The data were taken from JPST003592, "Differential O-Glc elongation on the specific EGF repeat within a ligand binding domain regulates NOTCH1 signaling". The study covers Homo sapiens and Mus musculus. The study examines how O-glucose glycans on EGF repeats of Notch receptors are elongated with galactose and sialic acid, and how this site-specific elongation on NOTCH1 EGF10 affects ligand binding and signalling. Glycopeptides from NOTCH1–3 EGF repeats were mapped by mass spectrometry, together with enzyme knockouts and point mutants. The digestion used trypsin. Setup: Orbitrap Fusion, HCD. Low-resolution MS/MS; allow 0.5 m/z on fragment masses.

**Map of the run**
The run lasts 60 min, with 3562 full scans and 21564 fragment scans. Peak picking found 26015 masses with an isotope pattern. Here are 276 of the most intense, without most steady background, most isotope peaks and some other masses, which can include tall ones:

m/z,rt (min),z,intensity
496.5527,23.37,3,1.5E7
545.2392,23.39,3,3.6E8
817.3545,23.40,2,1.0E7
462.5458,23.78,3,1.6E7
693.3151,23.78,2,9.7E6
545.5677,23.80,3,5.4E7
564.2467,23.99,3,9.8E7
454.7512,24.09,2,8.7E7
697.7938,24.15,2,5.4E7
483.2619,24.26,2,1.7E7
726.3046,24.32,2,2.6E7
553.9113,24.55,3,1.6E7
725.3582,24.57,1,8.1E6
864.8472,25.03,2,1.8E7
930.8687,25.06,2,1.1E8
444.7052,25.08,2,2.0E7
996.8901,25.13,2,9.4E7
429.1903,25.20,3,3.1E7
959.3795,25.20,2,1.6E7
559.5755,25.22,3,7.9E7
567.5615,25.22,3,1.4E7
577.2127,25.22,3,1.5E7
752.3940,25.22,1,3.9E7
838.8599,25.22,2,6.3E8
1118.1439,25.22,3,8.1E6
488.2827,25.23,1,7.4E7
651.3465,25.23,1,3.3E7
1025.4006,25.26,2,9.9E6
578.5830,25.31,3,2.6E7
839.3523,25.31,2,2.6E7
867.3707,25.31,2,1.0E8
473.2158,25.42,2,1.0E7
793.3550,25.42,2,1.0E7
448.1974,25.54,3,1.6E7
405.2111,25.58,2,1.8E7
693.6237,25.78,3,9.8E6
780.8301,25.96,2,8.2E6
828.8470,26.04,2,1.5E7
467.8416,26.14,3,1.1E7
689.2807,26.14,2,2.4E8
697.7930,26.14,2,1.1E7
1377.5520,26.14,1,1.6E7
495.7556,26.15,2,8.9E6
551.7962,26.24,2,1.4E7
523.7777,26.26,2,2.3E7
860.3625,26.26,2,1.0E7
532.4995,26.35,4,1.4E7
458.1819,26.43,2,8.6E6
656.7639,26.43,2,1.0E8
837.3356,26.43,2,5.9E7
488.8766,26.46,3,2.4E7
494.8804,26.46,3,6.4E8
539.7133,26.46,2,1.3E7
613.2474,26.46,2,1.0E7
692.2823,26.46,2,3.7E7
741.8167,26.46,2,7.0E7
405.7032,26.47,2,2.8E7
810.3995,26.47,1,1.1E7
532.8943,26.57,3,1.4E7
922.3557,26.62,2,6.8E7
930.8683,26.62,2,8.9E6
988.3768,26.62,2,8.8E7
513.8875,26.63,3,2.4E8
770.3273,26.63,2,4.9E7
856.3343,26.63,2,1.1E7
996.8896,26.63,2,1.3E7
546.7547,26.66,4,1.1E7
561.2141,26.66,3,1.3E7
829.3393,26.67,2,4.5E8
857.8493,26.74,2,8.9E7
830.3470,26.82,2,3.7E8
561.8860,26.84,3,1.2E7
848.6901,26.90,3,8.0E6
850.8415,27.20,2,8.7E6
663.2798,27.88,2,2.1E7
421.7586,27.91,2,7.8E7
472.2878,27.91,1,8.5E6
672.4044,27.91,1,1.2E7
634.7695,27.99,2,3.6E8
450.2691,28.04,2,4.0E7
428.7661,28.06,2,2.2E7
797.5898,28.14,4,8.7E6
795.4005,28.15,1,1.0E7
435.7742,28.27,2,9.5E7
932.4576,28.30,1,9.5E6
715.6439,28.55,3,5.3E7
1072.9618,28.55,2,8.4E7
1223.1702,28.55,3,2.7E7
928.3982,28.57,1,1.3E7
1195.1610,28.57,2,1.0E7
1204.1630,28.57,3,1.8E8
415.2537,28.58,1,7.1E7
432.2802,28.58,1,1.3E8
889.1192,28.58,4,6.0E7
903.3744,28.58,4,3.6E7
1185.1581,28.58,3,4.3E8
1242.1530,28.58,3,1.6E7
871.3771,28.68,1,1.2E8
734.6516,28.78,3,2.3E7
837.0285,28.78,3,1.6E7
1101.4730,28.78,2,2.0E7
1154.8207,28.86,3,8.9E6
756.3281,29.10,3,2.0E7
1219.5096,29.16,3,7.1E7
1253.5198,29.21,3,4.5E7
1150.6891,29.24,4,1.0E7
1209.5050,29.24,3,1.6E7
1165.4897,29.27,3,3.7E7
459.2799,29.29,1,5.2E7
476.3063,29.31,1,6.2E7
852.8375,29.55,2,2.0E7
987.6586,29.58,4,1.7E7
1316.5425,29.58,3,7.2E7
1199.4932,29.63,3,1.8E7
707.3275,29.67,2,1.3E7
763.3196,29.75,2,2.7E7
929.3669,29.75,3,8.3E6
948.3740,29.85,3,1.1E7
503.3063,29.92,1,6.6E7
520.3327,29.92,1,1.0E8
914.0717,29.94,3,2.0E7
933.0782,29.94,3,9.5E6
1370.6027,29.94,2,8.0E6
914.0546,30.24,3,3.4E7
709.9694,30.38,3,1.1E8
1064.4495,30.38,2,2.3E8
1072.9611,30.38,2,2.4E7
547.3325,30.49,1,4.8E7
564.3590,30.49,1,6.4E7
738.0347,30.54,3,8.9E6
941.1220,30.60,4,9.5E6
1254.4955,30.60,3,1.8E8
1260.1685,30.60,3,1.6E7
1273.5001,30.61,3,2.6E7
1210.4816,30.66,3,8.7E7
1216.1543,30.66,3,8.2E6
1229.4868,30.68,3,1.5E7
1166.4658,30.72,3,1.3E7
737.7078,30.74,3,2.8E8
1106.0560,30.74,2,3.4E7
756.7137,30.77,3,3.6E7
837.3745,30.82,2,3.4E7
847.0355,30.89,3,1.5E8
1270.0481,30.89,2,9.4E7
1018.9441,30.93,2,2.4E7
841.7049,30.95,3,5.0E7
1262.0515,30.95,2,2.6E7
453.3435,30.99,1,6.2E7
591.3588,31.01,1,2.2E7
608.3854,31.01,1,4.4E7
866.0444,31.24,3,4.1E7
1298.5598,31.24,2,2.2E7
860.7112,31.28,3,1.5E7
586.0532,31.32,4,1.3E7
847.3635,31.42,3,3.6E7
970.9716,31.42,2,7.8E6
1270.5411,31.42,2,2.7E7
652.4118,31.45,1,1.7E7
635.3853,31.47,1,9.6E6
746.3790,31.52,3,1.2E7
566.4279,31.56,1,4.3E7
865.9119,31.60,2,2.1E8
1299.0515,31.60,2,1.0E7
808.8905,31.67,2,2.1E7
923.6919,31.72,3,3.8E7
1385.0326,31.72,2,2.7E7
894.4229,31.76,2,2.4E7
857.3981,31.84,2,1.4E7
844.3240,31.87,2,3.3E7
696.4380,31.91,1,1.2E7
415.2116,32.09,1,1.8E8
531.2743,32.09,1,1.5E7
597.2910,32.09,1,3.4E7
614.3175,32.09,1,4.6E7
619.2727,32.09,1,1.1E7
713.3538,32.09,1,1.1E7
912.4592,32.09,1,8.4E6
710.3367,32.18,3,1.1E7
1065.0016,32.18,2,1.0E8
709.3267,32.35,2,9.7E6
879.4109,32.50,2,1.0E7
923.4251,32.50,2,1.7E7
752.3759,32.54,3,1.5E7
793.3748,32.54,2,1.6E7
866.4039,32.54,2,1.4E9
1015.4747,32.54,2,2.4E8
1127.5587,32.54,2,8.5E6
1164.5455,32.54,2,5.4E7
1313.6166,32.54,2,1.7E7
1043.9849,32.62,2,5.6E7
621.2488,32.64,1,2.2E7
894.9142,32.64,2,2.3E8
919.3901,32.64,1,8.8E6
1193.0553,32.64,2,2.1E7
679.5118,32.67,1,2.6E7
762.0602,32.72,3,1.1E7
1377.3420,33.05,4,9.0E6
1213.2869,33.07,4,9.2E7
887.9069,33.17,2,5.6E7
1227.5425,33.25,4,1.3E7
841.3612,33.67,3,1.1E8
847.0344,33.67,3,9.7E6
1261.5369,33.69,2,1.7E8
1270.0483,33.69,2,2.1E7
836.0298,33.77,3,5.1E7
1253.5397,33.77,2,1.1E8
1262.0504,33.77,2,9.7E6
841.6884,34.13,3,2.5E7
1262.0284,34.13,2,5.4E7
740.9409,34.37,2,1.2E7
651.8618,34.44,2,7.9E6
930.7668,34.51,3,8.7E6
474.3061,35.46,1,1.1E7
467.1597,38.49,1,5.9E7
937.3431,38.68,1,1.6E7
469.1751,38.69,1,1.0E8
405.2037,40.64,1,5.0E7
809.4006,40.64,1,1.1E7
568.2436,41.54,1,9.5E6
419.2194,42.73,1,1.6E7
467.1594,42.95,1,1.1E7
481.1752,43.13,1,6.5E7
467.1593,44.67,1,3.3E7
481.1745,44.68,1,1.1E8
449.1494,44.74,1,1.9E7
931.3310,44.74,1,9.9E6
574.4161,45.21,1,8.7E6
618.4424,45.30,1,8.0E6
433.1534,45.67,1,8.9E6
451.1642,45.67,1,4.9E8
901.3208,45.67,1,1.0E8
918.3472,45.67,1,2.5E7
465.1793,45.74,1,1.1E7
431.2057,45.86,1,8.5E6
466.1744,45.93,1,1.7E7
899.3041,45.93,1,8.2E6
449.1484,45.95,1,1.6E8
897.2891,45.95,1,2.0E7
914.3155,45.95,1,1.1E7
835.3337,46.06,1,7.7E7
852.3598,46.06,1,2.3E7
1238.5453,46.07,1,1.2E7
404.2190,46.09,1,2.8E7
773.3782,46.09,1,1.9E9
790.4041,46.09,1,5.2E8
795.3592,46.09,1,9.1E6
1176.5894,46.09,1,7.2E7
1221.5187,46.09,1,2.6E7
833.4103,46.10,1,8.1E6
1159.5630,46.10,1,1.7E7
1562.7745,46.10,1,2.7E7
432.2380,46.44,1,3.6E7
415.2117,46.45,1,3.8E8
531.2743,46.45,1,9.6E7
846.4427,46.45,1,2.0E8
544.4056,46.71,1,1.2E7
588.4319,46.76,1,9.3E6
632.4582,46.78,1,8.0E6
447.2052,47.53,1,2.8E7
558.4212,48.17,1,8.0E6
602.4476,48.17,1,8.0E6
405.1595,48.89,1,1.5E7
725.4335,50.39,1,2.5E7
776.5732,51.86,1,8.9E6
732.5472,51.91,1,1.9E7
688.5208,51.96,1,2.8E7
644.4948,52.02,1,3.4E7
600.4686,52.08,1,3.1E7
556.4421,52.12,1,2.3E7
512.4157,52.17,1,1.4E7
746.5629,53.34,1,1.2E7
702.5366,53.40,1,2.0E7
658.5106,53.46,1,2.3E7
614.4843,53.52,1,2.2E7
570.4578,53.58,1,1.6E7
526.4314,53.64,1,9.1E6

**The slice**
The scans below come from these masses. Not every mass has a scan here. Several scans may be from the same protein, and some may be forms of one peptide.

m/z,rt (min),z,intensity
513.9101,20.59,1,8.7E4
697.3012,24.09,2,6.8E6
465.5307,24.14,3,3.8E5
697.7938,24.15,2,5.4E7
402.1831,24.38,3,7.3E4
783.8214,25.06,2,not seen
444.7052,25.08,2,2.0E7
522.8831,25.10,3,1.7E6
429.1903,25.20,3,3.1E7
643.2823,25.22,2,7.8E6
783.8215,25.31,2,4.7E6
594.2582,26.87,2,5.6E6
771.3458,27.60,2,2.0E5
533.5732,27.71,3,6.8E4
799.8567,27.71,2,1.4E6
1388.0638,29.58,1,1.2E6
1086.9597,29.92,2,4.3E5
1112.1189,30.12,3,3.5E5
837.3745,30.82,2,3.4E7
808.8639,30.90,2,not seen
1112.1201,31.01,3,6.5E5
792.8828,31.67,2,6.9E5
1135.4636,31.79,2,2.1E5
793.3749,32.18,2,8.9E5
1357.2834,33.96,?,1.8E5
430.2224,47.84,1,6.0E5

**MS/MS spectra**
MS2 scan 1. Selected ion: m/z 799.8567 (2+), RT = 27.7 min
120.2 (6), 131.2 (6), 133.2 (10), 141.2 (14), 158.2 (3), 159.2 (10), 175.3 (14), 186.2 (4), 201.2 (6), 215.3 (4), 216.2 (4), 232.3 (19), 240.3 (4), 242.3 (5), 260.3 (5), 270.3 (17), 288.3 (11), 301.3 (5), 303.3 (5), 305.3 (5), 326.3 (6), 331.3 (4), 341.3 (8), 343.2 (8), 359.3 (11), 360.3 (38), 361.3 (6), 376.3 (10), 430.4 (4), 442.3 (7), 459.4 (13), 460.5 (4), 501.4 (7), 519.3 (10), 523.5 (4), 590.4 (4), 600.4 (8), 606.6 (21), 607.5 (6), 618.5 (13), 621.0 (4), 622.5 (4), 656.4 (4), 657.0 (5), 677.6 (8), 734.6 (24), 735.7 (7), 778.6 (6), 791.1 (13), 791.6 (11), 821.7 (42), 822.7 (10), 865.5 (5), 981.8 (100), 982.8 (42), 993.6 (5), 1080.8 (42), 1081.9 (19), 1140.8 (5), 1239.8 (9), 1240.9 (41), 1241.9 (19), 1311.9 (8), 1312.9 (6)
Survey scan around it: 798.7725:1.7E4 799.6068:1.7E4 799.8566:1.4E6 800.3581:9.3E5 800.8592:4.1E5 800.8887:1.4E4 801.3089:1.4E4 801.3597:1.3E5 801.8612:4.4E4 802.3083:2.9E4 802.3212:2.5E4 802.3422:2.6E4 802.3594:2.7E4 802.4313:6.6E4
Peptide: GTEAC[+57.0215]VC[+57.0215]SGAFVGQR (prob. 0.99)
Fragment ions: 120.2: imm(F), 131.2: a2, 141.2: b2-H2O, 159.2: b2, 175.3: y1, 260.3: a3, 270.3: b3-H2O, 288.3: b3, 303.3: y2, 331.3: a4, 341.3: b4-H2O, 359.3: b4, 360.3: y3, 361.3: y3 isotope, 442.3: y4-NH3, 459.4: y4, 460.5: y4 isotope, 501.4: b5-H2O, 519.3: b5, 590.4: a6, 600.4: b6-H2O, 606.6: y5, 607.5: y5 isotope, 618.5: b6, 621.0: y11++, 656.4: y12++, 677.6: y6, 734.6: y7, 735.7: y7 isotope, 778.6: b7, 791.1: precursor-H2O++, 821.7: y8, 822.7: y8 isotope, 865.5: b8, 981.8: y9, 982.8: y9 isotope, 993.6: b10, 1080.8: y10, 1081.9: y10 isotope, 1140.8: b11, 1239.8: b12, 1240.9: y11, 1241.9: y11 isotope, 1311.9: y12, 1312.9: y12 isotope

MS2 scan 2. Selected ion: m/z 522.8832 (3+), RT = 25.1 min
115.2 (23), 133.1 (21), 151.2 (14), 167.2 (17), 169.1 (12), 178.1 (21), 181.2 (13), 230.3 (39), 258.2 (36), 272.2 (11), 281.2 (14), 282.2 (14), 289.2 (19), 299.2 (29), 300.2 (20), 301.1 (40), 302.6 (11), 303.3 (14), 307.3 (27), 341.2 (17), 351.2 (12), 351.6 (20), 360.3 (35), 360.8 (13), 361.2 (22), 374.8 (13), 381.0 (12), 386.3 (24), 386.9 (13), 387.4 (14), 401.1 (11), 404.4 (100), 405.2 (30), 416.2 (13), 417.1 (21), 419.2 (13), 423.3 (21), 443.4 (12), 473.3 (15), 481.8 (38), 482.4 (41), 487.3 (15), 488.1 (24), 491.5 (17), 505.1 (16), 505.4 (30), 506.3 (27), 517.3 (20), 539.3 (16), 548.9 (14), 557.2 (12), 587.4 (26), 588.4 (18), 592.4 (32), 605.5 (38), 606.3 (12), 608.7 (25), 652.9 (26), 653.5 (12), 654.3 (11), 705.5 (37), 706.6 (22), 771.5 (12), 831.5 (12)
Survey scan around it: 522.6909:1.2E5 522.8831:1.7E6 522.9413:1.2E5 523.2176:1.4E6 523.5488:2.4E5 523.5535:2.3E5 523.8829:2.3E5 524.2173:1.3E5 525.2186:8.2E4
Peptide: C[+57.0215]QDSNPC[+57.0215]LSTPC[+57.0215]K (prob. 0.99)
Fragment ions: 272.2: b2-NH3, 289.2: b2, 307.3: y2, 386.3: b3-H2O or y3-H2O, 404.4: y3, 405.2: y3 isotope, 473.3: b4-H2O, 481.8: y8++, 505.4: y4, 517.3: precursor-H2O+++, 587.4: b5-H2O, 592.4: y5, 605.5: b5, 606.3: b5 isotope, 705.5: y6, 706.6: y6 isotope

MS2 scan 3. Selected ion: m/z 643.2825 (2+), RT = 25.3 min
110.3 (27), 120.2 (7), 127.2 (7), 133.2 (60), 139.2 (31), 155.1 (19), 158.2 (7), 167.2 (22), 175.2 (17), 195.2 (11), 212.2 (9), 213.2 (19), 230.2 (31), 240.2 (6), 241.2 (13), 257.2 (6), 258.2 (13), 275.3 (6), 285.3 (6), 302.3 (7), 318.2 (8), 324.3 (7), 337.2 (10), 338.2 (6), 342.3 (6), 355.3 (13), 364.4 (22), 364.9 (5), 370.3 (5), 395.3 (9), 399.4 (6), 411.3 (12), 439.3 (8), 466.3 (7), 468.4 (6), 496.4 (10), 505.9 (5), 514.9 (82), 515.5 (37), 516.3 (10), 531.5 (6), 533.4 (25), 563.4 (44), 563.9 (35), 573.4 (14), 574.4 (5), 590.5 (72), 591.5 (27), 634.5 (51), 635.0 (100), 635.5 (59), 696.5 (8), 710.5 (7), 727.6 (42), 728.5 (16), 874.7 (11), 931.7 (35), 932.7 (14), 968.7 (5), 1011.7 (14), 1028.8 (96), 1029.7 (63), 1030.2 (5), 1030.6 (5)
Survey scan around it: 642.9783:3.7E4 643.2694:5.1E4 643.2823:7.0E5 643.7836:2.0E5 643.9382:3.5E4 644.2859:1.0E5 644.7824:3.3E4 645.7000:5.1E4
Peptide: C[+57.0215]PPGFHGPTC[+57.0215]R (prob. 0.99)
Fragment ions: 110.3: imm(H), 120.2: imm(F), 133.2: a1, 158.2: y1-NH3, 175.2: y1, 230.2: a2, 240.2: b2-H2O, 258.2: b2, 318.2: y2-NH3, 337.2: b3-H2O, 355.3: b3, 364.4: y6++, 466.3: y8++, 514.9: y9++, 531.5: a5, 533.4: y4, 563.4: y10++, 573.4: y5-NH3, 574.4: y5-NH3 isotope, 590.5: y5, 591.5: y5 isotope, 634.5: precursor-H2O++, 696.5: b6, 710.5: y6-NH3, 727.6: y6, 728.5: y6 isotope, 874.7: y7, 931.7: y8, 932.7: y8 isotope, 1011.7: y9-NH3, 1028.8: y9, 1029.7: y9 isotope

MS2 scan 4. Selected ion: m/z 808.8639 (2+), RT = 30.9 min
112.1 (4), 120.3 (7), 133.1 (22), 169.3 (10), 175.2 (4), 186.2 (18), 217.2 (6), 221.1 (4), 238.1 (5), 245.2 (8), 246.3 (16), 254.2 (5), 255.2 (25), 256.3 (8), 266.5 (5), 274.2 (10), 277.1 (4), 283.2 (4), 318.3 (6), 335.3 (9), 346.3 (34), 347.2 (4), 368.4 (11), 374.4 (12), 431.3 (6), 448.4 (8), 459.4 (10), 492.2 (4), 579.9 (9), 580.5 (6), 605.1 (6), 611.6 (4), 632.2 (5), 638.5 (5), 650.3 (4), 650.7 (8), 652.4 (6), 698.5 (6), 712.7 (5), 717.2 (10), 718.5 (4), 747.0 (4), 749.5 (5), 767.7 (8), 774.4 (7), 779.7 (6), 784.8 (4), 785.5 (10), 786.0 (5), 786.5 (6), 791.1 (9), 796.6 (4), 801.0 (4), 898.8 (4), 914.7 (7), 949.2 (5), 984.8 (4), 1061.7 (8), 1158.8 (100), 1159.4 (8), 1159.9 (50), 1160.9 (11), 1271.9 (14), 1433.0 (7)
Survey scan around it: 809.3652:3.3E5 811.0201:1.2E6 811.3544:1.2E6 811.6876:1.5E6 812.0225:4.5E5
Peptide: GQC[+57.0215]LPFESSYIC[+57.0215]R (prob. 0.99)
Fragment ions: 120.3: imm(F), 169.3: b2-NH3, 175.2: y1, 186.2: b2, 335.3: y2, 346.3: b3, 448.4: y3, 459.4: b4, 579.9: y9++, 611.6: y4, 698.5: y5, 785.5: y6, 914.7: y7, 1061.7: y8, 1158.8: y9, 1271.9: y10

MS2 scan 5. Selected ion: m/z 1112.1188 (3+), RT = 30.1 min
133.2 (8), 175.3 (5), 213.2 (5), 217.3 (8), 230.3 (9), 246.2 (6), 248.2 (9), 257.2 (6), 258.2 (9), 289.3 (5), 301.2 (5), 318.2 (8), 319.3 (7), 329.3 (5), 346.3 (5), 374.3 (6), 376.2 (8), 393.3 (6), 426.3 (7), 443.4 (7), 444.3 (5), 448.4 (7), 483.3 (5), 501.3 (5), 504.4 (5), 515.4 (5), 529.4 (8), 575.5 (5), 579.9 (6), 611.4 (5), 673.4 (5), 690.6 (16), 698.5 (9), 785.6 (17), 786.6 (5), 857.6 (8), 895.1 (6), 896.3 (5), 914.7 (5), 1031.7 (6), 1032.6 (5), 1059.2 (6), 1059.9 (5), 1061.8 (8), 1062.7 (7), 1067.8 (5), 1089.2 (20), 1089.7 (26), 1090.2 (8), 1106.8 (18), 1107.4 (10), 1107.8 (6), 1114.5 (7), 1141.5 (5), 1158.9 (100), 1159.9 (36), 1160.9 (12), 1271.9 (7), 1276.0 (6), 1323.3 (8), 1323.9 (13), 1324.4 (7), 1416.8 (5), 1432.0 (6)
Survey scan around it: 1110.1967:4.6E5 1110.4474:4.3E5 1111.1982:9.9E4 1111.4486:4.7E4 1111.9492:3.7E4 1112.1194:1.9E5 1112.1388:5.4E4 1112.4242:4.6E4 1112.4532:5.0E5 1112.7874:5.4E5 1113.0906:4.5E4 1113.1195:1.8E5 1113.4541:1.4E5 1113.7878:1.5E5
Against scan 4, the neutral mass is about 1717.62 Da heavier. Shared peaks include that scan's y4, y5, y6, y7, y8, y9, y9++ and y10.
Peptide: SC[+57.0215]QQADPC[+57.0215]ASNPC[+57.0215]ANGGQC[+57.0215]LPFESSYIC[+57.0215]R (prob. 0.99)
Fragment ions: 175.3: y1, 230.3: b2-H2O, 248.2: b2, 318.2: y2-NH3, 376.2: b3, 448.4: y3, 504.4: b4, 575.5: b5, 579.9: y9++, 611.4: y4, 673.4: b6-NH3, 690.6: b6, 698.5: y5, 785.6: y6, 786.6: y6 isotope, 914.7: y7, 1061.8: y8, 1062.7: y8 isotope, 1089.2: b20++, 1158.9: y9, 1159.9: y9 isotope, 1271.9: y10, 1323.3: y23++

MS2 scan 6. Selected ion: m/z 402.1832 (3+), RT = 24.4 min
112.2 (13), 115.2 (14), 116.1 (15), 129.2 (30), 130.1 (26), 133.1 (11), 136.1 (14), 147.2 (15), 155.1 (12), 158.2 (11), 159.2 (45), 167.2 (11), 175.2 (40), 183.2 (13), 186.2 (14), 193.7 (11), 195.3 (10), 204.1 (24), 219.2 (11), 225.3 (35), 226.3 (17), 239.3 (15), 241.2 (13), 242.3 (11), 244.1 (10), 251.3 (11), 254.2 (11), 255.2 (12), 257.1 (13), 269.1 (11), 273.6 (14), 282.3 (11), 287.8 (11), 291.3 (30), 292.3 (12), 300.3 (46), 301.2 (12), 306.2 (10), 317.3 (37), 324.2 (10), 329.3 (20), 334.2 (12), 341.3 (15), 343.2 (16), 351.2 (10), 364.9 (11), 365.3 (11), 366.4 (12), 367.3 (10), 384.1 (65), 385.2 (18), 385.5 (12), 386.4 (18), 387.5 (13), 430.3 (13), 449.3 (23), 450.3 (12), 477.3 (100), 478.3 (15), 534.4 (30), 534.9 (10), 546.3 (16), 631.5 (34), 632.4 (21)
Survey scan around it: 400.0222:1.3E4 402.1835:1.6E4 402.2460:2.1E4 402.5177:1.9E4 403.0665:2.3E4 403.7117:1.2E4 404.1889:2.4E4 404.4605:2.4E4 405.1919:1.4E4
Peptide: C[+57.0215]RC[+57.0215]PPGWSGK (prob. 0.99)
Fragment ions: 133.1: a1, 147.2: y1, 159.2: imm(W), 186.2: y2-H2O, 239.3: b3++ or y4++, 287.8: b4++, 291.3: y3, 317.3: b2, 364.9: y7++ or b6++, 477.3: b3 or y4, 534.4: y5, 631.5: y6

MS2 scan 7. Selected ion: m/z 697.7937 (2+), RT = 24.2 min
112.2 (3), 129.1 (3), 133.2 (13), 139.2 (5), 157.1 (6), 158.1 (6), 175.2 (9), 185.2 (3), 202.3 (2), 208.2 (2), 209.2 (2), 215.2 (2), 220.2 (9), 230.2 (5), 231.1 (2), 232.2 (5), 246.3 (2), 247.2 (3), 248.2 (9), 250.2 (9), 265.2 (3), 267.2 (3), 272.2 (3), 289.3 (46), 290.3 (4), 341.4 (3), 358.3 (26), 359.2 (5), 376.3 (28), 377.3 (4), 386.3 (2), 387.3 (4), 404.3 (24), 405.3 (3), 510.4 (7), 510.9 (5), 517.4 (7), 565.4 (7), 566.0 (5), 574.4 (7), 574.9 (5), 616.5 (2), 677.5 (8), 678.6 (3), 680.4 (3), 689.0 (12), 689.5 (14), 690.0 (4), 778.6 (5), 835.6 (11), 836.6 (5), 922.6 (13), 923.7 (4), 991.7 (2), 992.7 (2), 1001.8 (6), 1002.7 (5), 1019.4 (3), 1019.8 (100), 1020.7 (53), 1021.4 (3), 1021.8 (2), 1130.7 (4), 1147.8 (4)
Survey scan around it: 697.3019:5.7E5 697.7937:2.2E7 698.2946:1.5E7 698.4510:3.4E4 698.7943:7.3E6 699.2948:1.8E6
Peptide: C[+57.0215]SQPSGTC[+57.0215]LN[+0.9840]GGR (prob. 0.98)
Fragment ions: 133.2: a1, 175.2: y1, 215.2: y2-NH3, 220.2: a2, 230.2: b2-H2O, 232.2: y2, 248.2: b2, 272.2: y3-NH3, 289.3: y3, 358.3: b3-H2O, 376.3: b3, 377.3: b3 isotope, 386.3: y4-H2O, 387.3: y4-NH3, 404.3: y4, 405.3: y4 isotope, 510.4: y10++, 517.4: y5, 677.5: y6, 678.6: y6 isotope, 689.0: precursor-H2O++, 778.6: y7, 835.6: y8, 836.6: y8 isotope, 922.6: y9, 923.7: y9 isotope, 991.7: b9, 1019.8: y10, 1020.7: y10 isotope, 1147.8: y11

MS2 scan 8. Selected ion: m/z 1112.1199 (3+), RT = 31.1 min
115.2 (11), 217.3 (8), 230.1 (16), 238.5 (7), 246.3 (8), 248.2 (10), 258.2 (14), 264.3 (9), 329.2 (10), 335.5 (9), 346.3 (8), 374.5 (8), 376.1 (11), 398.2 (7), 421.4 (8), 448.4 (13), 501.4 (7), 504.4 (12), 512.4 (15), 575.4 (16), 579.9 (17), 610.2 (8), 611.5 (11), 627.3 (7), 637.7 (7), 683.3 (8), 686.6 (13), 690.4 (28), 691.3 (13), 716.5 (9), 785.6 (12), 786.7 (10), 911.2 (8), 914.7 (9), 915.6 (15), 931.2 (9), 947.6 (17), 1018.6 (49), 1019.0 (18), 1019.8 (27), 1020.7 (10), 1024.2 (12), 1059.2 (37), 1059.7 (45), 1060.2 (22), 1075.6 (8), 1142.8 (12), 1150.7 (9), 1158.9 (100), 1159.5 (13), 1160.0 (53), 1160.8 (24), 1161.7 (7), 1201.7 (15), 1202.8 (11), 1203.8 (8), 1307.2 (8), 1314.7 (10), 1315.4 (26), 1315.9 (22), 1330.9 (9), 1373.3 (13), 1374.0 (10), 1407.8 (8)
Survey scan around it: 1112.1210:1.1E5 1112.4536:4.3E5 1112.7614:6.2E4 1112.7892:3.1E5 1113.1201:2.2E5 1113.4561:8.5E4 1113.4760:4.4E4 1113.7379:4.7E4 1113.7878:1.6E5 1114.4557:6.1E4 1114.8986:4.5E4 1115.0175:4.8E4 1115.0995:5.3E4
The same precursor as scan 5. The peaks in common include that scan's b4, b5, b6, y3, y4, y6, y7 and y9++.
Peptide: SC[+57.0215]QQADPC[+57.0215]ASNPC[+57.0215]ANGGQC[+57.0215]LPFESSYIC[+57.0215]R (prob. 0.99)
Fragment ions: 248.2: b2, 448.4: y3, 504.4: b4, 575.4: b5, 579.9: y9++, 611.5: y4, 690.4: b6, 691.3: b6 isotope, 716.5: y11++, 785.6: y6, 914.7: y7, 947.6: b8, 1018.6: b9, 1158.9: y9 or y20++

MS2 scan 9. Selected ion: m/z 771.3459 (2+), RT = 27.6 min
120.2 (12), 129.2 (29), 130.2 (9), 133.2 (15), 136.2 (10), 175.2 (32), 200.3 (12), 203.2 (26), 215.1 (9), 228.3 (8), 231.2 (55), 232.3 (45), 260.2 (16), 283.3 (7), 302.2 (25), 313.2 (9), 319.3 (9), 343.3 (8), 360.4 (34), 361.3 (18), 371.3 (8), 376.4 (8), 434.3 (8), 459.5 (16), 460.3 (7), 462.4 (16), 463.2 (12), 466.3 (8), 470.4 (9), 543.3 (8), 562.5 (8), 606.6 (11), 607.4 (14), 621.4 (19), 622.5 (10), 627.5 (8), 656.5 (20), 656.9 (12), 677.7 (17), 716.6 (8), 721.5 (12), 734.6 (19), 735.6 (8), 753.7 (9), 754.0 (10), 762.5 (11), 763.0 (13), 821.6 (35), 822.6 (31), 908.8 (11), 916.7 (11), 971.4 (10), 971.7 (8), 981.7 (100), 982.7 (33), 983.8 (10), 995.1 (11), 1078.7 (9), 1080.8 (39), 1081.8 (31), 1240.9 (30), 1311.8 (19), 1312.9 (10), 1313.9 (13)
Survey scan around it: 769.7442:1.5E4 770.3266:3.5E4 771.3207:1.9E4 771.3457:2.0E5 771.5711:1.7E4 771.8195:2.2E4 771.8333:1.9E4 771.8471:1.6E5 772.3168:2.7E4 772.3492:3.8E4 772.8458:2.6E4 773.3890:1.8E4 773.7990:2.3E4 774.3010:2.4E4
Compared with scan 1, the neutral mass is about 57.02 Da lighter. Shared peaks include scan 1's y6, y7, y8, y9, y10, y11, y12 and y12++. Shifted by that mass: that scan's b3 to 231.2 (b2 here), b4 to 302.2 (b3 here), b5 to 462.4 (b4 here), b7 to 721.5 (b6 here).
Peptide: TEAC[+57.0215]VC[+57.0215]SGAFVGQR (prob. 0.99)
Fragment ions: 120.2: imm(F), 175.2: y1, 203.2: a2, 231.2: b2, 302.2: b3, 343.3: y3-NH3, 360.4: y3, 434.3: a4, 459.5: y4, 462.4: b4, 543.3: b5-H2O, 606.6: y5, 656.5: y12++, 677.7: y6, 721.5: b6, 734.6: y7, 735.6: y7 isotope, 762.5: precursor-H2O++, 821.6: y8, 981.7: y9, 982.7: y9 isotope, 1080.8: y10, 1081.8: y10 isotope, 1240.9: y11, 1311.8: y12, 1312.9: y12 isotope

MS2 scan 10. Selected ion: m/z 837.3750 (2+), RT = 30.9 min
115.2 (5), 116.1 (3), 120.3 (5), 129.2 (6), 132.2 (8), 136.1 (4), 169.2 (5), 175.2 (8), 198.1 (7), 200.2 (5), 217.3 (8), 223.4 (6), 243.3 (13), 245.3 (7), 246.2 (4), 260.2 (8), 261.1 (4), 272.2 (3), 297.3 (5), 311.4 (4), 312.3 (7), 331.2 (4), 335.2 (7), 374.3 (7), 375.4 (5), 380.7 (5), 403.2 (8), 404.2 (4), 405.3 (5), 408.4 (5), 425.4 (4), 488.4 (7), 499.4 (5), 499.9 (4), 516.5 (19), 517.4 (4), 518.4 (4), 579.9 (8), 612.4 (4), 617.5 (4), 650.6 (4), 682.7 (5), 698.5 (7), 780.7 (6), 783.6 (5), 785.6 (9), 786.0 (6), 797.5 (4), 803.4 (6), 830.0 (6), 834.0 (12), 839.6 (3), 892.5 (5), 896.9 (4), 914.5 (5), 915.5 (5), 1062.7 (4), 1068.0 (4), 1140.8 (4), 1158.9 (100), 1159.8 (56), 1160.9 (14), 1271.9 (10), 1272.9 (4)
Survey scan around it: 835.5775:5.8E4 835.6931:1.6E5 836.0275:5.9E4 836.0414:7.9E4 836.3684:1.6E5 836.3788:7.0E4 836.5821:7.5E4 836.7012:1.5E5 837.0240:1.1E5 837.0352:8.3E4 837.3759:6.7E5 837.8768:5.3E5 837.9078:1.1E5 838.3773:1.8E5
Compared with scan 4, this peptide measures about 57.02 Da heavier. The peaks in common include scan 4's y1, y2, y5, y6, y7, y9 and y10. Shifted by that mass: scan 4's b2 to 243.3 (b3 here), b3 to 403.2 (b4 here), b4 to 516.5 (b5 here).
Peptide: GGQC[+57.0215]LPFESSYIC[+57.0215]R (prob. 0.99)
Fragment ions: 115.2: b2, 120.3: imm(F), 136.1: imm(Y), 175.2: y1, 243.3: b3, 335.2: y2, 403.2: b4, 488.4: a5, 499.4: b5-NH3, 516.5: b5, 517.4: b5 isotope, 698.5: y5, 785.6: y6, 914.5: y7, 1140.8: y9-H2O, 1158.9: y9, 1159.8: y9 isotope, 1271.9: y10, 1272.9: y10 isotope

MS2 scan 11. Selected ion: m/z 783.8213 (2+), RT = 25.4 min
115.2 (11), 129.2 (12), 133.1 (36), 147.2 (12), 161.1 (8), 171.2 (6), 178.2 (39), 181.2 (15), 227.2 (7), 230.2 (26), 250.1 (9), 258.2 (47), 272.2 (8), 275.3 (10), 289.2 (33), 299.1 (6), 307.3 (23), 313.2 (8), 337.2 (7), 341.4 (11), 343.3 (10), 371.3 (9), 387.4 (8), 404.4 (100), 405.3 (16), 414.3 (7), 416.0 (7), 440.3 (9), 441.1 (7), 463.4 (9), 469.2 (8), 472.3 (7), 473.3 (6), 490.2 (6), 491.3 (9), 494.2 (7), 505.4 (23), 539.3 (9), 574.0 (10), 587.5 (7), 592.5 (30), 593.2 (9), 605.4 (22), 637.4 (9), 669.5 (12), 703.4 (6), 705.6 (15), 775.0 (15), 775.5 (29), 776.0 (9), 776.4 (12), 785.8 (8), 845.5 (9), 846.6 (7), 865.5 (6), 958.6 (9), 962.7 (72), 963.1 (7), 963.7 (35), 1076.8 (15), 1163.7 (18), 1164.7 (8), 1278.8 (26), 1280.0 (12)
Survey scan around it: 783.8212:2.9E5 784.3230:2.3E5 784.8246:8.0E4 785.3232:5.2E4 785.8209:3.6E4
Same neutral mass as scan 2, in a different charge state and at about the same time. Recurring here: that scan's b2, b5, y2, y4, y5 and y6.
Peptide: C[+57.0215]QDSNPC[+57.0215]LSTPC[+57.0215]K (prob. 0.99)
Fragment ions: 133.1: a1, 147.2: y1, 272.2: b2-NH3, 289.2: b2, 307.3: y2, 387.4: b3-NH3 or y3-NH3, 404.4: y3 or b3, 463.4: a4, 491.3: b4, 505.4: y4, 587.5: b5-H2O, 592.5: y5, 605.4: b5, 705.6: y6, 775.0: precursor-H2O++, 845.5: b7-NH3, 865.5: y7, 958.6: b8-NH3, 962.7: y8, 1076.8: y9, 1163.7: y10, 1164.7: y10 isotope, 1278.8: y11, 1280.0: y11 isotope

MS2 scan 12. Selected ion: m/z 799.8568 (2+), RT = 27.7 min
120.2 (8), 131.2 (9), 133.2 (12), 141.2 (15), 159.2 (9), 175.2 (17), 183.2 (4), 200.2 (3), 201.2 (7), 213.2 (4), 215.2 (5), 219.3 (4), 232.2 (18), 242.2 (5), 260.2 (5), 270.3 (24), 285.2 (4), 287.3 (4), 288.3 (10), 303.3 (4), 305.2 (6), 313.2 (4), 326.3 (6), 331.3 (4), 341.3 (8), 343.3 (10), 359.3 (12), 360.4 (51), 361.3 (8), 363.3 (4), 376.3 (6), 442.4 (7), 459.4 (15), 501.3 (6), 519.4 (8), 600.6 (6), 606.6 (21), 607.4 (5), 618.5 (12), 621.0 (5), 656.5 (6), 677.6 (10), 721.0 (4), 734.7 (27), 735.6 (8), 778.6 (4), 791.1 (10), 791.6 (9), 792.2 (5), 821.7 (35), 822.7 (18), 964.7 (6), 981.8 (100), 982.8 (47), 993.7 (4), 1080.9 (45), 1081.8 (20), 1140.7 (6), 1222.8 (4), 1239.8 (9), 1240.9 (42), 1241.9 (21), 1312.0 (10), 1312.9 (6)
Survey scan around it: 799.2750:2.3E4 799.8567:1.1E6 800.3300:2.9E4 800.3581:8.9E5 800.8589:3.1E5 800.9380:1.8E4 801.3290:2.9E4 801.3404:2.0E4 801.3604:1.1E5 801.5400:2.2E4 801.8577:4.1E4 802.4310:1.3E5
Same precursor as scan 1 and at about the same time. Recurring here: scan 1's y7, y8, y9, y10, y11, y11++, y12 and y12++.
Peptide: GTEAC[+57.0215]VC[+57.0215]SGAFVGQR (prob. 0.99)
Fragment ions: 120.2: imm(F), 131.2: a2, 141.2: b2-H2O, 159.2: b2, 175.2: y1, 260.2: a3, 270.3: b3-H2O, 285.2: y2-H2O, 288.3: b3, 303.3: y2, 331.3: a4, 341.3: b4-H2O, 343.3: y3-NH3, 359.3: b4, 360.4: y3, 361.3: y3 isotope, 442.4: y4-NH3, 459.4: y4, 501.3: b5-H2O, 519.4: b5, 600.6: b6-H2O, 606.6: y5, 607.4: y5 isotope, 618.5: b6, 621.0: y11++, 656.5: y12++, 677.6: y6, 721.0: y13++, 734.7: y7, 735.6: y7 isotope, 778.6: b7, 791.1: precursor-H2O++, 821.7: y8, 822.7: y8 isotope, 964.7: y9-NH3, 981.8: y9, 982.8: y9 isotope, 993.7: b10, 1080.9: y10, 1081.8: y10 isotope, 1140.7: b11, 1222.8: y11-H2O, 1239.8: b12, 1240.9: y11, 1241.9: y11 isotope, 1312.0: y12, 1312.9: y12 isotope

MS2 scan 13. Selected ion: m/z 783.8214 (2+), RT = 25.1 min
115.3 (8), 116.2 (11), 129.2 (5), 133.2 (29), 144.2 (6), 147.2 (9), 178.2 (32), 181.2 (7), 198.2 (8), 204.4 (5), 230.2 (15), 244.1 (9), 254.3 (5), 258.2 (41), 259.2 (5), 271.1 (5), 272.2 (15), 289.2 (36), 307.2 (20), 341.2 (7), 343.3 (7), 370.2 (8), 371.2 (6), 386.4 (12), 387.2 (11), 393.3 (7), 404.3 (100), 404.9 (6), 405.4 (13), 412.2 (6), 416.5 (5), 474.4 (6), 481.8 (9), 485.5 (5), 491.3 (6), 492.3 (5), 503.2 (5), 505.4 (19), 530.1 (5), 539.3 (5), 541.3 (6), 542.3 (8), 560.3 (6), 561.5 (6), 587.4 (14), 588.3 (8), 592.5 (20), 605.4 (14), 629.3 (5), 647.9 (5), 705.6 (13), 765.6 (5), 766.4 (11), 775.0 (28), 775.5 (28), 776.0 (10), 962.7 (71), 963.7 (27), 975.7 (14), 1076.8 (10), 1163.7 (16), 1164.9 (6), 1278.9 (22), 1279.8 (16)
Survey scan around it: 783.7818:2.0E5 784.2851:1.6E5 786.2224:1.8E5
The same precursor as scan 11 and at about the same time. Recurring here: scan 11's y2, y4, y5, y6, y8, y9, y10 and y11.
Peptide: C[+57.0215]QDSNPC[+57.0215]LSTPC[+57.0215]K (prob. 0.99)
Fragment ions: 133.2: a1, 147.2: y1, 272.2: b2-NH3, 289.2: b2, 307.2: y2, 386.4: y3-H2O or b3-H2O, 404.3: y3 or b3, 474.4: b4-NH3, 481.8: y8++, 491.3: b4, 505.4: y4, 587.4: b5-H2O, 592.5: y5, 605.4: b5, 705.6: y6, 775.0: precursor-H2O++, 962.7: y8, 963.7: y8 isotope, 1076.8: y9, 1163.7: y10, 1164.9: y10 isotope, 1278.9: y11, 1279.8: y11 isotope

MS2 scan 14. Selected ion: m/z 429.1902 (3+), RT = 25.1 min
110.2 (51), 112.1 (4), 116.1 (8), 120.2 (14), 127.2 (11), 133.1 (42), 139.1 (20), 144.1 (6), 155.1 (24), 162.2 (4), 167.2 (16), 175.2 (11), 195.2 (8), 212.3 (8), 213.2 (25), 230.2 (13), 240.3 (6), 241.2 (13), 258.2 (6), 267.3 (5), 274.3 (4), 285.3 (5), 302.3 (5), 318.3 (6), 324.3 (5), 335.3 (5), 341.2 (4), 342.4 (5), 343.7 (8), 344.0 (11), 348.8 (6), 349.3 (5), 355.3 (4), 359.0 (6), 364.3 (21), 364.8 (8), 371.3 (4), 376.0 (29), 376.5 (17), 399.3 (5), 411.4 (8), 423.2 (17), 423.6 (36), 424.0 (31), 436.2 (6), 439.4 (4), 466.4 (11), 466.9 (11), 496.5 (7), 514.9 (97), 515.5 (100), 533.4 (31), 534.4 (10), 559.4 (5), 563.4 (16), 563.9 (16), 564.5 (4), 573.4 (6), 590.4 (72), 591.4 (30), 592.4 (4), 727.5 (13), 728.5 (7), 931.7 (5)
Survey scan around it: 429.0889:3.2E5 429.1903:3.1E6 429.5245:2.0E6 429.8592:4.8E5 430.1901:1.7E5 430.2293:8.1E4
Same neutral mass as scan 3, in a different charge state and at about the same time. The peaks in common include that scan's y4, y5, y6, y6++, y8, y8++, y9++ and y10++.
Peptide: C[+57.0215]PPGFHGPTC[+57.0215]R (prob. 0.99)
Fragment ions: 110.2: imm(H), 120.2: imm(F), 133.1: a1, 175.2: y1, 230.2: a2, 240.3: b2-H2O, 258.2: b2, 267.3: y4++, 318.3: y2-NH3, 335.3: y2, 343.7: y9+++, 348.8: b6++, 355.3: b3, 364.3: y6++, 376.0: y10+++, 423.6: precursor-H2O+++, 436.2: y3, 466.4: y8++, 514.9: y9++, 533.4: y4, 534.4: y4 isotope, 559.4: b5, 563.4: y10++, 590.4: y5, 591.4: y5 isotope, 727.5: y6, 728.5: y6 isotope, 931.7: y8

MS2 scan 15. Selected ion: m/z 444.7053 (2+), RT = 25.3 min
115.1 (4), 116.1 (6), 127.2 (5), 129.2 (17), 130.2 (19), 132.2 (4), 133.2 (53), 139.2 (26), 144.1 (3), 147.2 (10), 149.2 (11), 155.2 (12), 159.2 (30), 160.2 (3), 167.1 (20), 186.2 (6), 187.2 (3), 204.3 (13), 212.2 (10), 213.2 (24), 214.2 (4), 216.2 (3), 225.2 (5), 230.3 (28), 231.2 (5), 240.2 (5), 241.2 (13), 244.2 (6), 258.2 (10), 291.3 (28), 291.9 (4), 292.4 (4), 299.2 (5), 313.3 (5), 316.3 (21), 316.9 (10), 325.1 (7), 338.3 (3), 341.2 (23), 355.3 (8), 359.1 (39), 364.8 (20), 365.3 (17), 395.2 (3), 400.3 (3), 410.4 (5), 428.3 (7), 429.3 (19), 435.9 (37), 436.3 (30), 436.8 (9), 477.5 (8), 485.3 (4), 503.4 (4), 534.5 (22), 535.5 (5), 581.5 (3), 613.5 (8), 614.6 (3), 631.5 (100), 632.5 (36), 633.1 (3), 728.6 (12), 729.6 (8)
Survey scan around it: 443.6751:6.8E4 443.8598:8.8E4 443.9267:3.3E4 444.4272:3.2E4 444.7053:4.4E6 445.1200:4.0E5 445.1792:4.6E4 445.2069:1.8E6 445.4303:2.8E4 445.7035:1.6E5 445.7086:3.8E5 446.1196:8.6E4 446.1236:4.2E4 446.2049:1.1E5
Relative to scan 6, this peptide measures about 316.13 Da lighter. The peaks in common include scan 6's y1, y3, y5 and y6.
Peptide: C[+57.0215]PPGWSGK (prob. 0.99)
Fragment ions: 129.2: y1-H2O, 133.2: a1, 147.2: y1, 159.2: imm(W), 186.2: y2-H2O, 204.3: y2, 230.3: a2, 240.2: b2-H2O, 258.2: b2, 291.3: y3, 316.3: y6++, 355.3: b3, 364.8: y7++, 435.9: precursor-H2O++, 477.5: y4, 534.5: y5, 535.5: y5 isotope, 613.5: y6-H2O, 614.6: y6-H2O isotope, 631.5: y6, 632.5: y6 isotope, 728.6: y7

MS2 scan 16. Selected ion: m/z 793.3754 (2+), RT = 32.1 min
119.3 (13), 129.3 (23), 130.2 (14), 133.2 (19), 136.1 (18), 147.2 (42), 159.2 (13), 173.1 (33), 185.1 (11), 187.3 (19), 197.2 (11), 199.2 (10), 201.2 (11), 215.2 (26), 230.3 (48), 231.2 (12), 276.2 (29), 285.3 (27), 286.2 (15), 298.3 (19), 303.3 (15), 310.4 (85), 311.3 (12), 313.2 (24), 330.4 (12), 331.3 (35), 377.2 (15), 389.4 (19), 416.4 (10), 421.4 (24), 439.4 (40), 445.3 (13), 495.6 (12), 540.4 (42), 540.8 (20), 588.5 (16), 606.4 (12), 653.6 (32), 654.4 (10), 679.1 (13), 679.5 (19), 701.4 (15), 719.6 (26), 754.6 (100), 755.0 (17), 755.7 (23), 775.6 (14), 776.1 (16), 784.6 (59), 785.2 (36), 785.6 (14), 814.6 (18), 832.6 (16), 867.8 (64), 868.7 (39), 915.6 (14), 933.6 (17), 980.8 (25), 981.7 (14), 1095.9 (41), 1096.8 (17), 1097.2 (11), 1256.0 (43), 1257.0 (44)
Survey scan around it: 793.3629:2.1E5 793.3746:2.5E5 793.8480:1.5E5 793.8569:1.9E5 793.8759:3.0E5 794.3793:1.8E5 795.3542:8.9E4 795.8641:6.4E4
Peptide: N[+0.9840]GGTC[+57.0215]DLLTLTEYK (prob. 0.99)
Fragment ions: 129.3: y1-H2O, 136.1: imm(Y), 147.2: y1, 173.1: b2, 230.3: b3, 303.3: a4, 310.4: y2, 313.2: b4-H2O, 331.3: b4, 421.4: y3-H2O, 439.4: y3, 540.4: y4, 588.5: b6-H2O, 606.4: b6, 653.6: y5, 654.4: y5 isotope, 679.1: y11++, 701.4: b7-H2O, 719.6: b7, 754.6: y6, 784.6: precursor-H2O++, 814.6: b8-H2O, 832.6: b8, 867.8: y7, 868.7: y7 isotope, 915.6: b9-H2O, 933.6: b9, 980.8: y8, 981.7: y8 isotope, 1095.9: y9, 1096.8: y9 isotope, 1256.0: y10

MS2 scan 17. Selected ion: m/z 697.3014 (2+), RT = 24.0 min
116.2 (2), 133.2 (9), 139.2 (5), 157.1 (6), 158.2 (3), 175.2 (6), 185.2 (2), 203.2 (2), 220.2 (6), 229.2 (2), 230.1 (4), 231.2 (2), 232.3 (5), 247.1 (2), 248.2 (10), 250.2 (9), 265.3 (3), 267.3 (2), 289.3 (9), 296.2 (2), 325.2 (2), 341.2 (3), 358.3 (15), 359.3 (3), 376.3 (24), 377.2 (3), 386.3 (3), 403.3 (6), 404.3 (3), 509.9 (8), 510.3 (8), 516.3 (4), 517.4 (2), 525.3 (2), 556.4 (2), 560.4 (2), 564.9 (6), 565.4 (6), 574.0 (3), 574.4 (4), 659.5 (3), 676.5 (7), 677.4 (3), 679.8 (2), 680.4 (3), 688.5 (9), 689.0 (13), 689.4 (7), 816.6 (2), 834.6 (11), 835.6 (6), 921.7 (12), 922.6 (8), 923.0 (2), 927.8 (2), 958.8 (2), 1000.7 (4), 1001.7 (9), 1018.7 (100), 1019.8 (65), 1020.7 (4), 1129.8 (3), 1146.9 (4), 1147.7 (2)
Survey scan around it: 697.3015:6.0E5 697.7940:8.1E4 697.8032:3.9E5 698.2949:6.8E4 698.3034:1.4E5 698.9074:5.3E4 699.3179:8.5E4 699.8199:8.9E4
Relative to scan 7, this peptide measures about 0.98 Da lighter. The peaks in common include scan 7's b2, b3, y1, y2 and y3.
Peptide: C[+57.0215]SQPSGTC[+57.0215]LNGGR (prob. 0.99)
Fragment ions: 133.2: a1, 175.2: y1, 220.2: a2, 230.1: b2-H2O, 232.3: y2, 248.2: b2, 289.3: y3, 358.3: b3-H2O, 376.3: b3, 377.2: b3 isotope, 386.3: y4-NH3, 403.3: y4, 516.3: y5, 560.4: b5, 574.0: y11++, 659.5: y6-NH3, 676.5: y6, 677.4: y6 isotope, 688.5: precursor-H2O++, 816.6: y8-H2O, 834.6: y8, 835.6: y8 isotope, 921.7: y9, 922.6: y9 isotope, 1000.7: y10-H2O, 1001.7: y10-NH3, 1018.7: y10, 1019.8: y10 isotope

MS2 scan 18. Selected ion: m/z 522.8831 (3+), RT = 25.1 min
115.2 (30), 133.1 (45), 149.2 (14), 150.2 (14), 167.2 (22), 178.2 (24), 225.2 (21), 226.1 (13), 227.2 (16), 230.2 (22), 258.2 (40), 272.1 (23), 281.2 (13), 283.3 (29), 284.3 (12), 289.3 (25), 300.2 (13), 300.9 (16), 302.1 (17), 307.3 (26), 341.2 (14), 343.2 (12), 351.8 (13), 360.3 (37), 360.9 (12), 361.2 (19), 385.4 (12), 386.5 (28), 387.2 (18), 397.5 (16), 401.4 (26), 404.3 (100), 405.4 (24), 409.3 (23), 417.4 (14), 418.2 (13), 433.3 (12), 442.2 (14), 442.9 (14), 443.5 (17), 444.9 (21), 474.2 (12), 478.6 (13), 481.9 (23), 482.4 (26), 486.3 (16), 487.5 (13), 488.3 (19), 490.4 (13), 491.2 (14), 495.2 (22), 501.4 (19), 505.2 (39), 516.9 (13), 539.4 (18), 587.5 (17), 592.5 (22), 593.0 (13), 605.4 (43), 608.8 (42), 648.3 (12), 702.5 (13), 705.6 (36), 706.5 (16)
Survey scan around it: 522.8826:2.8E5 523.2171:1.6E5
Same precursor as scan 2 and at about the same time. The peaks in common include that scan's b2, b5, y2, y4, y5, y6 and y8++.
Peptide: C[+57.0215]QDSNPC[+57.0215]LSTPC[+57.0215]K (prob. 0.99)
Fragment ions: 133.1: a1, 289.3: b2, 307.3: y2, 351.8: b6++, 387.2: b3-NH3 or y3-NH3, 404.3: y3 or b3, 433.3: y7++, 481.9: y8++, 491.2: b4, 505.2: y4, 592.5: y5, 605.4: b5, 705.6: y6, 706.5: y6 isotope

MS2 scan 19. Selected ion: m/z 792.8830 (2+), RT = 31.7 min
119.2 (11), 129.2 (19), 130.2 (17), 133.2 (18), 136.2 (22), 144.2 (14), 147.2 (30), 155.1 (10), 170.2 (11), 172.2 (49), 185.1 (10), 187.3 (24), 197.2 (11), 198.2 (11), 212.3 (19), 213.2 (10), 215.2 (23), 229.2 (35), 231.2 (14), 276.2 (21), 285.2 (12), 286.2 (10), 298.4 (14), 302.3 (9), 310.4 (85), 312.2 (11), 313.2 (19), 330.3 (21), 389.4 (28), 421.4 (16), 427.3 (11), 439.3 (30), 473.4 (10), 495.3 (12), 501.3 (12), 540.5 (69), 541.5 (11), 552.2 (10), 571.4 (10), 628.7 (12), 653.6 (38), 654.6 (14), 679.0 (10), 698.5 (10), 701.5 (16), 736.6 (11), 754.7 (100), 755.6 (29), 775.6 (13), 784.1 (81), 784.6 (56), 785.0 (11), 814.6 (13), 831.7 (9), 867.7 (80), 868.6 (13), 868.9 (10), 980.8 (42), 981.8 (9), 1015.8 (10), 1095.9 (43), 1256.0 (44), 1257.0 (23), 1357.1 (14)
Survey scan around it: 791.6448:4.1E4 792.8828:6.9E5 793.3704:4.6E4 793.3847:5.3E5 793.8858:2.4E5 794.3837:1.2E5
Compared with scan 16, the neutral mass is about 0.98 Da lighter. Shared peaks include that scan's y4, y5, y6, y7, y8, y9, y10 and y11++.
Peptide: NGGTC[+57.0215]DLLTLTEYK (prob. 0.99)
Fragment ions: 129.2: y1-H2O, 136.2: imm(Y), 144.2: a2, 147.2: y1, 155.1: b2-NH3, 172.2: b2, 212.3: b3-NH3, 229.2: b3, 302.3: a4, 310.4: y2, 312.2: b4-H2O, 313.2: b4-NH3, 330.3: b4, 421.4: y3-H2O, 439.3: y3, 473.4: b5-NH3, 540.5: y4, 541.5: y4 isotope, 628.7: y10++, 653.6: y5, 654.6: y5 isotope, 679.0: y11++, 701.5: b7-NH3, 754.7: y6, 755.6: y6 isotope, 784.1: precursor-H2O++, 814.6: b8-NH3, 831.7: b8, 867.7: y7, 868.6: y7 isotope, 980.8: y8, 981.8: y8 isotope, 1095.9: y9, 1256.0: y10, 1257.0: y10 isotope, 1357.1: y11

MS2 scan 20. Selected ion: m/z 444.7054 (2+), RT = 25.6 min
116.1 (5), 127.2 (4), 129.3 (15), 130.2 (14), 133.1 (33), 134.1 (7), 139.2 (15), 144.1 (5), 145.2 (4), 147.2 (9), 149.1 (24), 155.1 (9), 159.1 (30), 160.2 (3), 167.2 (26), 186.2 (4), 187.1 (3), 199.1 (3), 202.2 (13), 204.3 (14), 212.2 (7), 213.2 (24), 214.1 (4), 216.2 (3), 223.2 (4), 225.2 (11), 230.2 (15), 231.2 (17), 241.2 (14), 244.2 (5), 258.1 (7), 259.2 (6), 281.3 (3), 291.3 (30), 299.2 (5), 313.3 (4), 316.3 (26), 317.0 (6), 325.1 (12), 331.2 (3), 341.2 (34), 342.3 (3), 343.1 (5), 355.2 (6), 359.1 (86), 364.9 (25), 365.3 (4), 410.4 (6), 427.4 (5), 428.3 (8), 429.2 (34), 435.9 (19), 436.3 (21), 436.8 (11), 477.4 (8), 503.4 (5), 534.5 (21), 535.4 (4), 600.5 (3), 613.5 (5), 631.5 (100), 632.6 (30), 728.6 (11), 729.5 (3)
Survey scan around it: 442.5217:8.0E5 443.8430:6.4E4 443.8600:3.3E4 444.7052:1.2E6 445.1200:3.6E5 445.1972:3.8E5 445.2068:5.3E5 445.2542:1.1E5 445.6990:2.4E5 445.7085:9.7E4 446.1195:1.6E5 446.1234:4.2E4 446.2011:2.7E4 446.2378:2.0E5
Same precursor as scan 15 and at about the same time. Recurring here: scan 15's y2, y3, y4, y5, y6, y6++, y7 and y7++.
Peptide: C[+57.0215]PPGWSGK (prob. 0.99)
Fragment ions: 129.3: y1-H2O, 133.1: a1, 147.2: y1, 159.1: imm(W), 186.2: y2-H2O, 204.3: y2, 230.2: a2, 258.1: b2, 291.3: y3, 316.3: y6++, 355.2: b3, 364.9: y7++, 435.9: precursor-H2O++, 477.4: y4, 534.5: y5, 535.4: y5 isotope, 613.5: y6-H2O, 631.5: y6, 632.6: y6 isotope, 728.6: y7, 729.5: y7 isotope

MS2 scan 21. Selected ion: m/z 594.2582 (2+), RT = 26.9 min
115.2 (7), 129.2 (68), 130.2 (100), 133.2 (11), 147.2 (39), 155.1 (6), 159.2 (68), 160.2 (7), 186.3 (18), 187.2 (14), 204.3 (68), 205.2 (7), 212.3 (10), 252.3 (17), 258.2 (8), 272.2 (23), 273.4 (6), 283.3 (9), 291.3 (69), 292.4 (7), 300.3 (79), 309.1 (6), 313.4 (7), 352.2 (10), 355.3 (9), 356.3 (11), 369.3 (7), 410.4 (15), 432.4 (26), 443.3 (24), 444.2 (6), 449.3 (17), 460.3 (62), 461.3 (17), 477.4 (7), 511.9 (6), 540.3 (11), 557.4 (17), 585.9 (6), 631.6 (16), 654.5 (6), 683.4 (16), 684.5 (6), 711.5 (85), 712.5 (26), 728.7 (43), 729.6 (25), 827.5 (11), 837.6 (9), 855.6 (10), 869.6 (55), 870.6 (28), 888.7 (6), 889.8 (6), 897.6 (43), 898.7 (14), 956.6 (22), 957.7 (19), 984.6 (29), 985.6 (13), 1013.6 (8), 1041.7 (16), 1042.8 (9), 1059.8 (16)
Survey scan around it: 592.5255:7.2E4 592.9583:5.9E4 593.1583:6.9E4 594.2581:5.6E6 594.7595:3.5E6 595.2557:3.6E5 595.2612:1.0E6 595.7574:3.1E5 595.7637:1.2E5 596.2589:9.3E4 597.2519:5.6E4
Against scan 6, the neutral mass is about 17.03 Da lighter. Recurring here: that scan's y1, y3 and y6. Shifted by that mass: that scan's b2 to 300.3.
Peptide: C[+39.9949]RC[+57.0215]PPGWSGK (prob. 0.75)
Fragment ions: 129.2: y1-H2O, 130.2: y1-NH3, 147.2: y1, 159.2: imm(W), 186.3: y2-H2O, 204.3: y2, 272.2: a2, 283.3: b2-NH3, 291.3: y3, 300.3: b2, 432.4: a3, 443.3: b3-NH3, 444.2: b3-NH3 isotope, 449.3: b7++, 460.3: b3, 461.3: b3 isotope, 477.4: y4, 540.3: b4-NH3, 557.4: b4, 631.6: y6, 654.5: b5, 683.4: a6, 711.5: b6, 712.5: b6 isotope, 728.7: y7, 729.6: y7 isotope, 888.7: y8, 897.6: b7, 898.7: b7 isotope, 984.6: b8, 985.6: b8 isotope, 1013.6: a9, 1041.7: b9, 1042.8: b9 isotope

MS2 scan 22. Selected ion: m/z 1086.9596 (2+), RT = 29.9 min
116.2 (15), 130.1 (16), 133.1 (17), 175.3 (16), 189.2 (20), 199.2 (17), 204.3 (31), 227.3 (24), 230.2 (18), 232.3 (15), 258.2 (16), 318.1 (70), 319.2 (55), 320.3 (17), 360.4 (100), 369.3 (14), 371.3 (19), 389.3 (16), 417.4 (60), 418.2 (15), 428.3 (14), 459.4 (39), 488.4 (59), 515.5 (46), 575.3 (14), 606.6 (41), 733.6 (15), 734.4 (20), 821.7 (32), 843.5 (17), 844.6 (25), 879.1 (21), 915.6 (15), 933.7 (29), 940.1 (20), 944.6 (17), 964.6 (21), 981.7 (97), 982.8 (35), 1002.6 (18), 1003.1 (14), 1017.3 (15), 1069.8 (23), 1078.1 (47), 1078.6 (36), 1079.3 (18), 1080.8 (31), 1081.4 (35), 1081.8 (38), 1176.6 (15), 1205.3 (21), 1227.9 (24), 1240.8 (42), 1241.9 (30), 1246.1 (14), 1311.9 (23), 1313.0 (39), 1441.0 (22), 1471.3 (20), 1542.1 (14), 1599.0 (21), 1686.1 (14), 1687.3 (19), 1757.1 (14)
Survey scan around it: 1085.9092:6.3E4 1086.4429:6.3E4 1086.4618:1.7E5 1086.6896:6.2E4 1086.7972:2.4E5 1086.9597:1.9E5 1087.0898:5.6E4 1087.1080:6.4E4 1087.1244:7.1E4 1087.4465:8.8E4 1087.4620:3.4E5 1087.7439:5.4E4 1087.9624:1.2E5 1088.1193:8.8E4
Relative to scan 12, the neutral mass is about 574.21 Da heavier. The peaks in common include scan 12's y3, y4, y5, y8, y9, y10, y11 and y12. Moved by the same mass: that scan's b2 to 733.6 (b7 here), b4 to 933.7 (b9 here).
Peptide: C[+57.0215]EVAN[+0.9840]GTEAC[+57.0215]VC[+57.0215]SGAFVGQR (prob. 0.95)
Fragment ions: 133.1: a1, 175.3: y1, 360.4: y3, 371.3: b3-H2O, 389.3: b3, 459.4: y4, 575.3: b5, 606.6: y5, 733.6: b7, 821.7: y8, 844.6: b8-H2O, 915.6: b9-H2O, 933.7: b9, 964.6: y9-NH3, 981.7: y9, 982.8: y9 isotope, 1078.1: precursor-H2O++, 1080.8: y10, 1240.8: y11, 1241.9: y11 isotope, 1311.9: y12, 1441.0: y13, 1542.1: y14, 1599.0: y15

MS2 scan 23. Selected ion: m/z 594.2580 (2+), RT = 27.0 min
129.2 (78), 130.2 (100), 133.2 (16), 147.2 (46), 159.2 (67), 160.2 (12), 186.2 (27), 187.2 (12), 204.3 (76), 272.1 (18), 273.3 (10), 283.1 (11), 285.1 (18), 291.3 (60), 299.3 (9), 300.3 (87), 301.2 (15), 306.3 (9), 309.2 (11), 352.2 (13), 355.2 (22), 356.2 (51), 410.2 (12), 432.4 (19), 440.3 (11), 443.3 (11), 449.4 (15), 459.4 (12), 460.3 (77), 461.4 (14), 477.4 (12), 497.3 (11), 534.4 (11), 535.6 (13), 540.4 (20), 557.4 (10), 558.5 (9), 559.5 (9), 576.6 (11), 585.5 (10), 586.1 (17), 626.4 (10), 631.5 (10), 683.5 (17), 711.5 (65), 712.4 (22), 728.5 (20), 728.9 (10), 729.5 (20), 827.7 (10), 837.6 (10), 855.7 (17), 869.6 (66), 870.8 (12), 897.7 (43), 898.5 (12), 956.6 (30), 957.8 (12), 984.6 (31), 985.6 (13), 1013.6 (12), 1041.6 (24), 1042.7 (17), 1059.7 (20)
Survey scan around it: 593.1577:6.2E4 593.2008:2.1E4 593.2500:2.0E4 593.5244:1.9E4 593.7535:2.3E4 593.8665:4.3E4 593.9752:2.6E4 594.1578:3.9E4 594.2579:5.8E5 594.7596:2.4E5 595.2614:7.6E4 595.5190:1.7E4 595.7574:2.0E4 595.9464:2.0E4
Compared with scan 6, this peptide measures about 17.03 Da lighter. Shared peaks include scan 6's y1, y3, y5 and y6. Moved by the same mass: scan 6's b2 to 300.3.
Peptide: C[+39.9949]RC[+57.0215]PPGWSGK (prob. 0.75)
Fragment ions: 129.2: y1-H2O, 147.2: y1, 159.2: imm(W), 186.2: y2-H2O, 204.3: y2, 291.3: y3, 300.3: b2, 432.4: a3, 443.3: b3-NH3, 459.4: y4-H2O, 460.3: b3, 461.4: b3 isotope, 477.4: y4, 534.4: y5, 540.4: b4-NH3, 557.4: b4, 585.5: precursor-H2O++, 626.4: a5, 631.5: y6, 683.5: a6, 711.5: b6, 712.4: b6 isotope, 728.5: y7, 984.6: b8, 985.6: b8 isotope, 1041.6: b9, 1042.7: b9 isotope

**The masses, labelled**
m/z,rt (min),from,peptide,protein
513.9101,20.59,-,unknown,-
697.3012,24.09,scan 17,C[+57.0215]SQPSGTC[+57.0215]LNGGR,Notch1
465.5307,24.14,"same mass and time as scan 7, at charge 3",C[+57.0215]SQPSGTC[+57.0215]LN[+0.9840]GGR,Notch1
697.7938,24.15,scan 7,C[+57.0215]SQPSGTC[+57.0215]LN[+0.9840]GGR,Notch1
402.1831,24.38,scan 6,C[+57.0215]RC[+57.0215]PPGWSGK,Notch1
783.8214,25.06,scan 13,C[+57.0215]QDSNPC[+57.0215]LSTPC[+57.0215]K,Notch1
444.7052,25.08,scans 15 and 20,C[+57.0215]PPGWSGK,Notch1
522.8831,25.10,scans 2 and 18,C[+57.0215]QDSNPC[+57.0215]LSTPC[+57.0215]K,Notch1
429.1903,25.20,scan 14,C[+57.0215]PPGFHGPTC[+57.0215]R,Notch1
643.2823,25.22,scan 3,C[+57.0215]PPGFHGPTC[+57.0215]R,Notch1
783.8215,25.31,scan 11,C[+57.0215]QDSNPC[+57.0215]LSTPC[+57.0215]K,Notch1
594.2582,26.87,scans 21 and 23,C[+39.9949]RC[+57.0215]PPGWSGK (uncertain),"Notch1, if the peptide is right"
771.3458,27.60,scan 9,TEAC[+57.0215]VC[+57.0215]SGAFVGQR,Notch1
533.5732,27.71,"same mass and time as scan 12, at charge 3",GTEAC[+57.0215]VC[+57.0215]SGAFVGQR,Notch1
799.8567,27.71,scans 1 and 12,GTEAC[+57.0215]VC[+57.0215]SGAFVGQR,Notch1
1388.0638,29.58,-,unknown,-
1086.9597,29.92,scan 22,C[+57.0215]EVAN[+0.9840]GTEAC[+57.0215]VC[+57.0215]SGAFVGQR,Notch1
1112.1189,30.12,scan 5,SC[+57.0215]QQADPC[+57.0215]ASNPC[+57.0215]ANGGQC[+57.0215]LPFESSYIC[+57.0215]R,Notch1
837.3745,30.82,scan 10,GGQC[+57.0215]LPFESSYIC[+57.0215]R,Notch1
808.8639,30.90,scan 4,GQC[+57.0215]LPFESSYIC[+57.0215]R,Notch1
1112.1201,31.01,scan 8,SC[+57.0215]QQADPC[+57.0215]ASNPC[+57.0215]ANGGQC[+57.0215]LPFESSYIC[+57.0215]R,Notch1
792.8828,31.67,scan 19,NGGTC[+57.0215]DLLTLTEYK,Notch1
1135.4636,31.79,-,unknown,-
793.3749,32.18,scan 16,N[+0.9840]GGTC[+57.0215]DLLTLTEYK,Notch1
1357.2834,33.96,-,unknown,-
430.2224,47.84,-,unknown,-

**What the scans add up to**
- Scans 1, 2, 3, 4, 5, 6, 7, 8, 9, 10, 11, 12, 13, 14, 15, 16, 17, 18, 19, 20 and 22: 12 peptides of Neurogenic locus notch homolog protein 1 (Notch1, Q01705, Mus musculus). These scans cover residues 24-69 and 113-176 of its 2531 residues. Scans 21 and 23 may belong here too.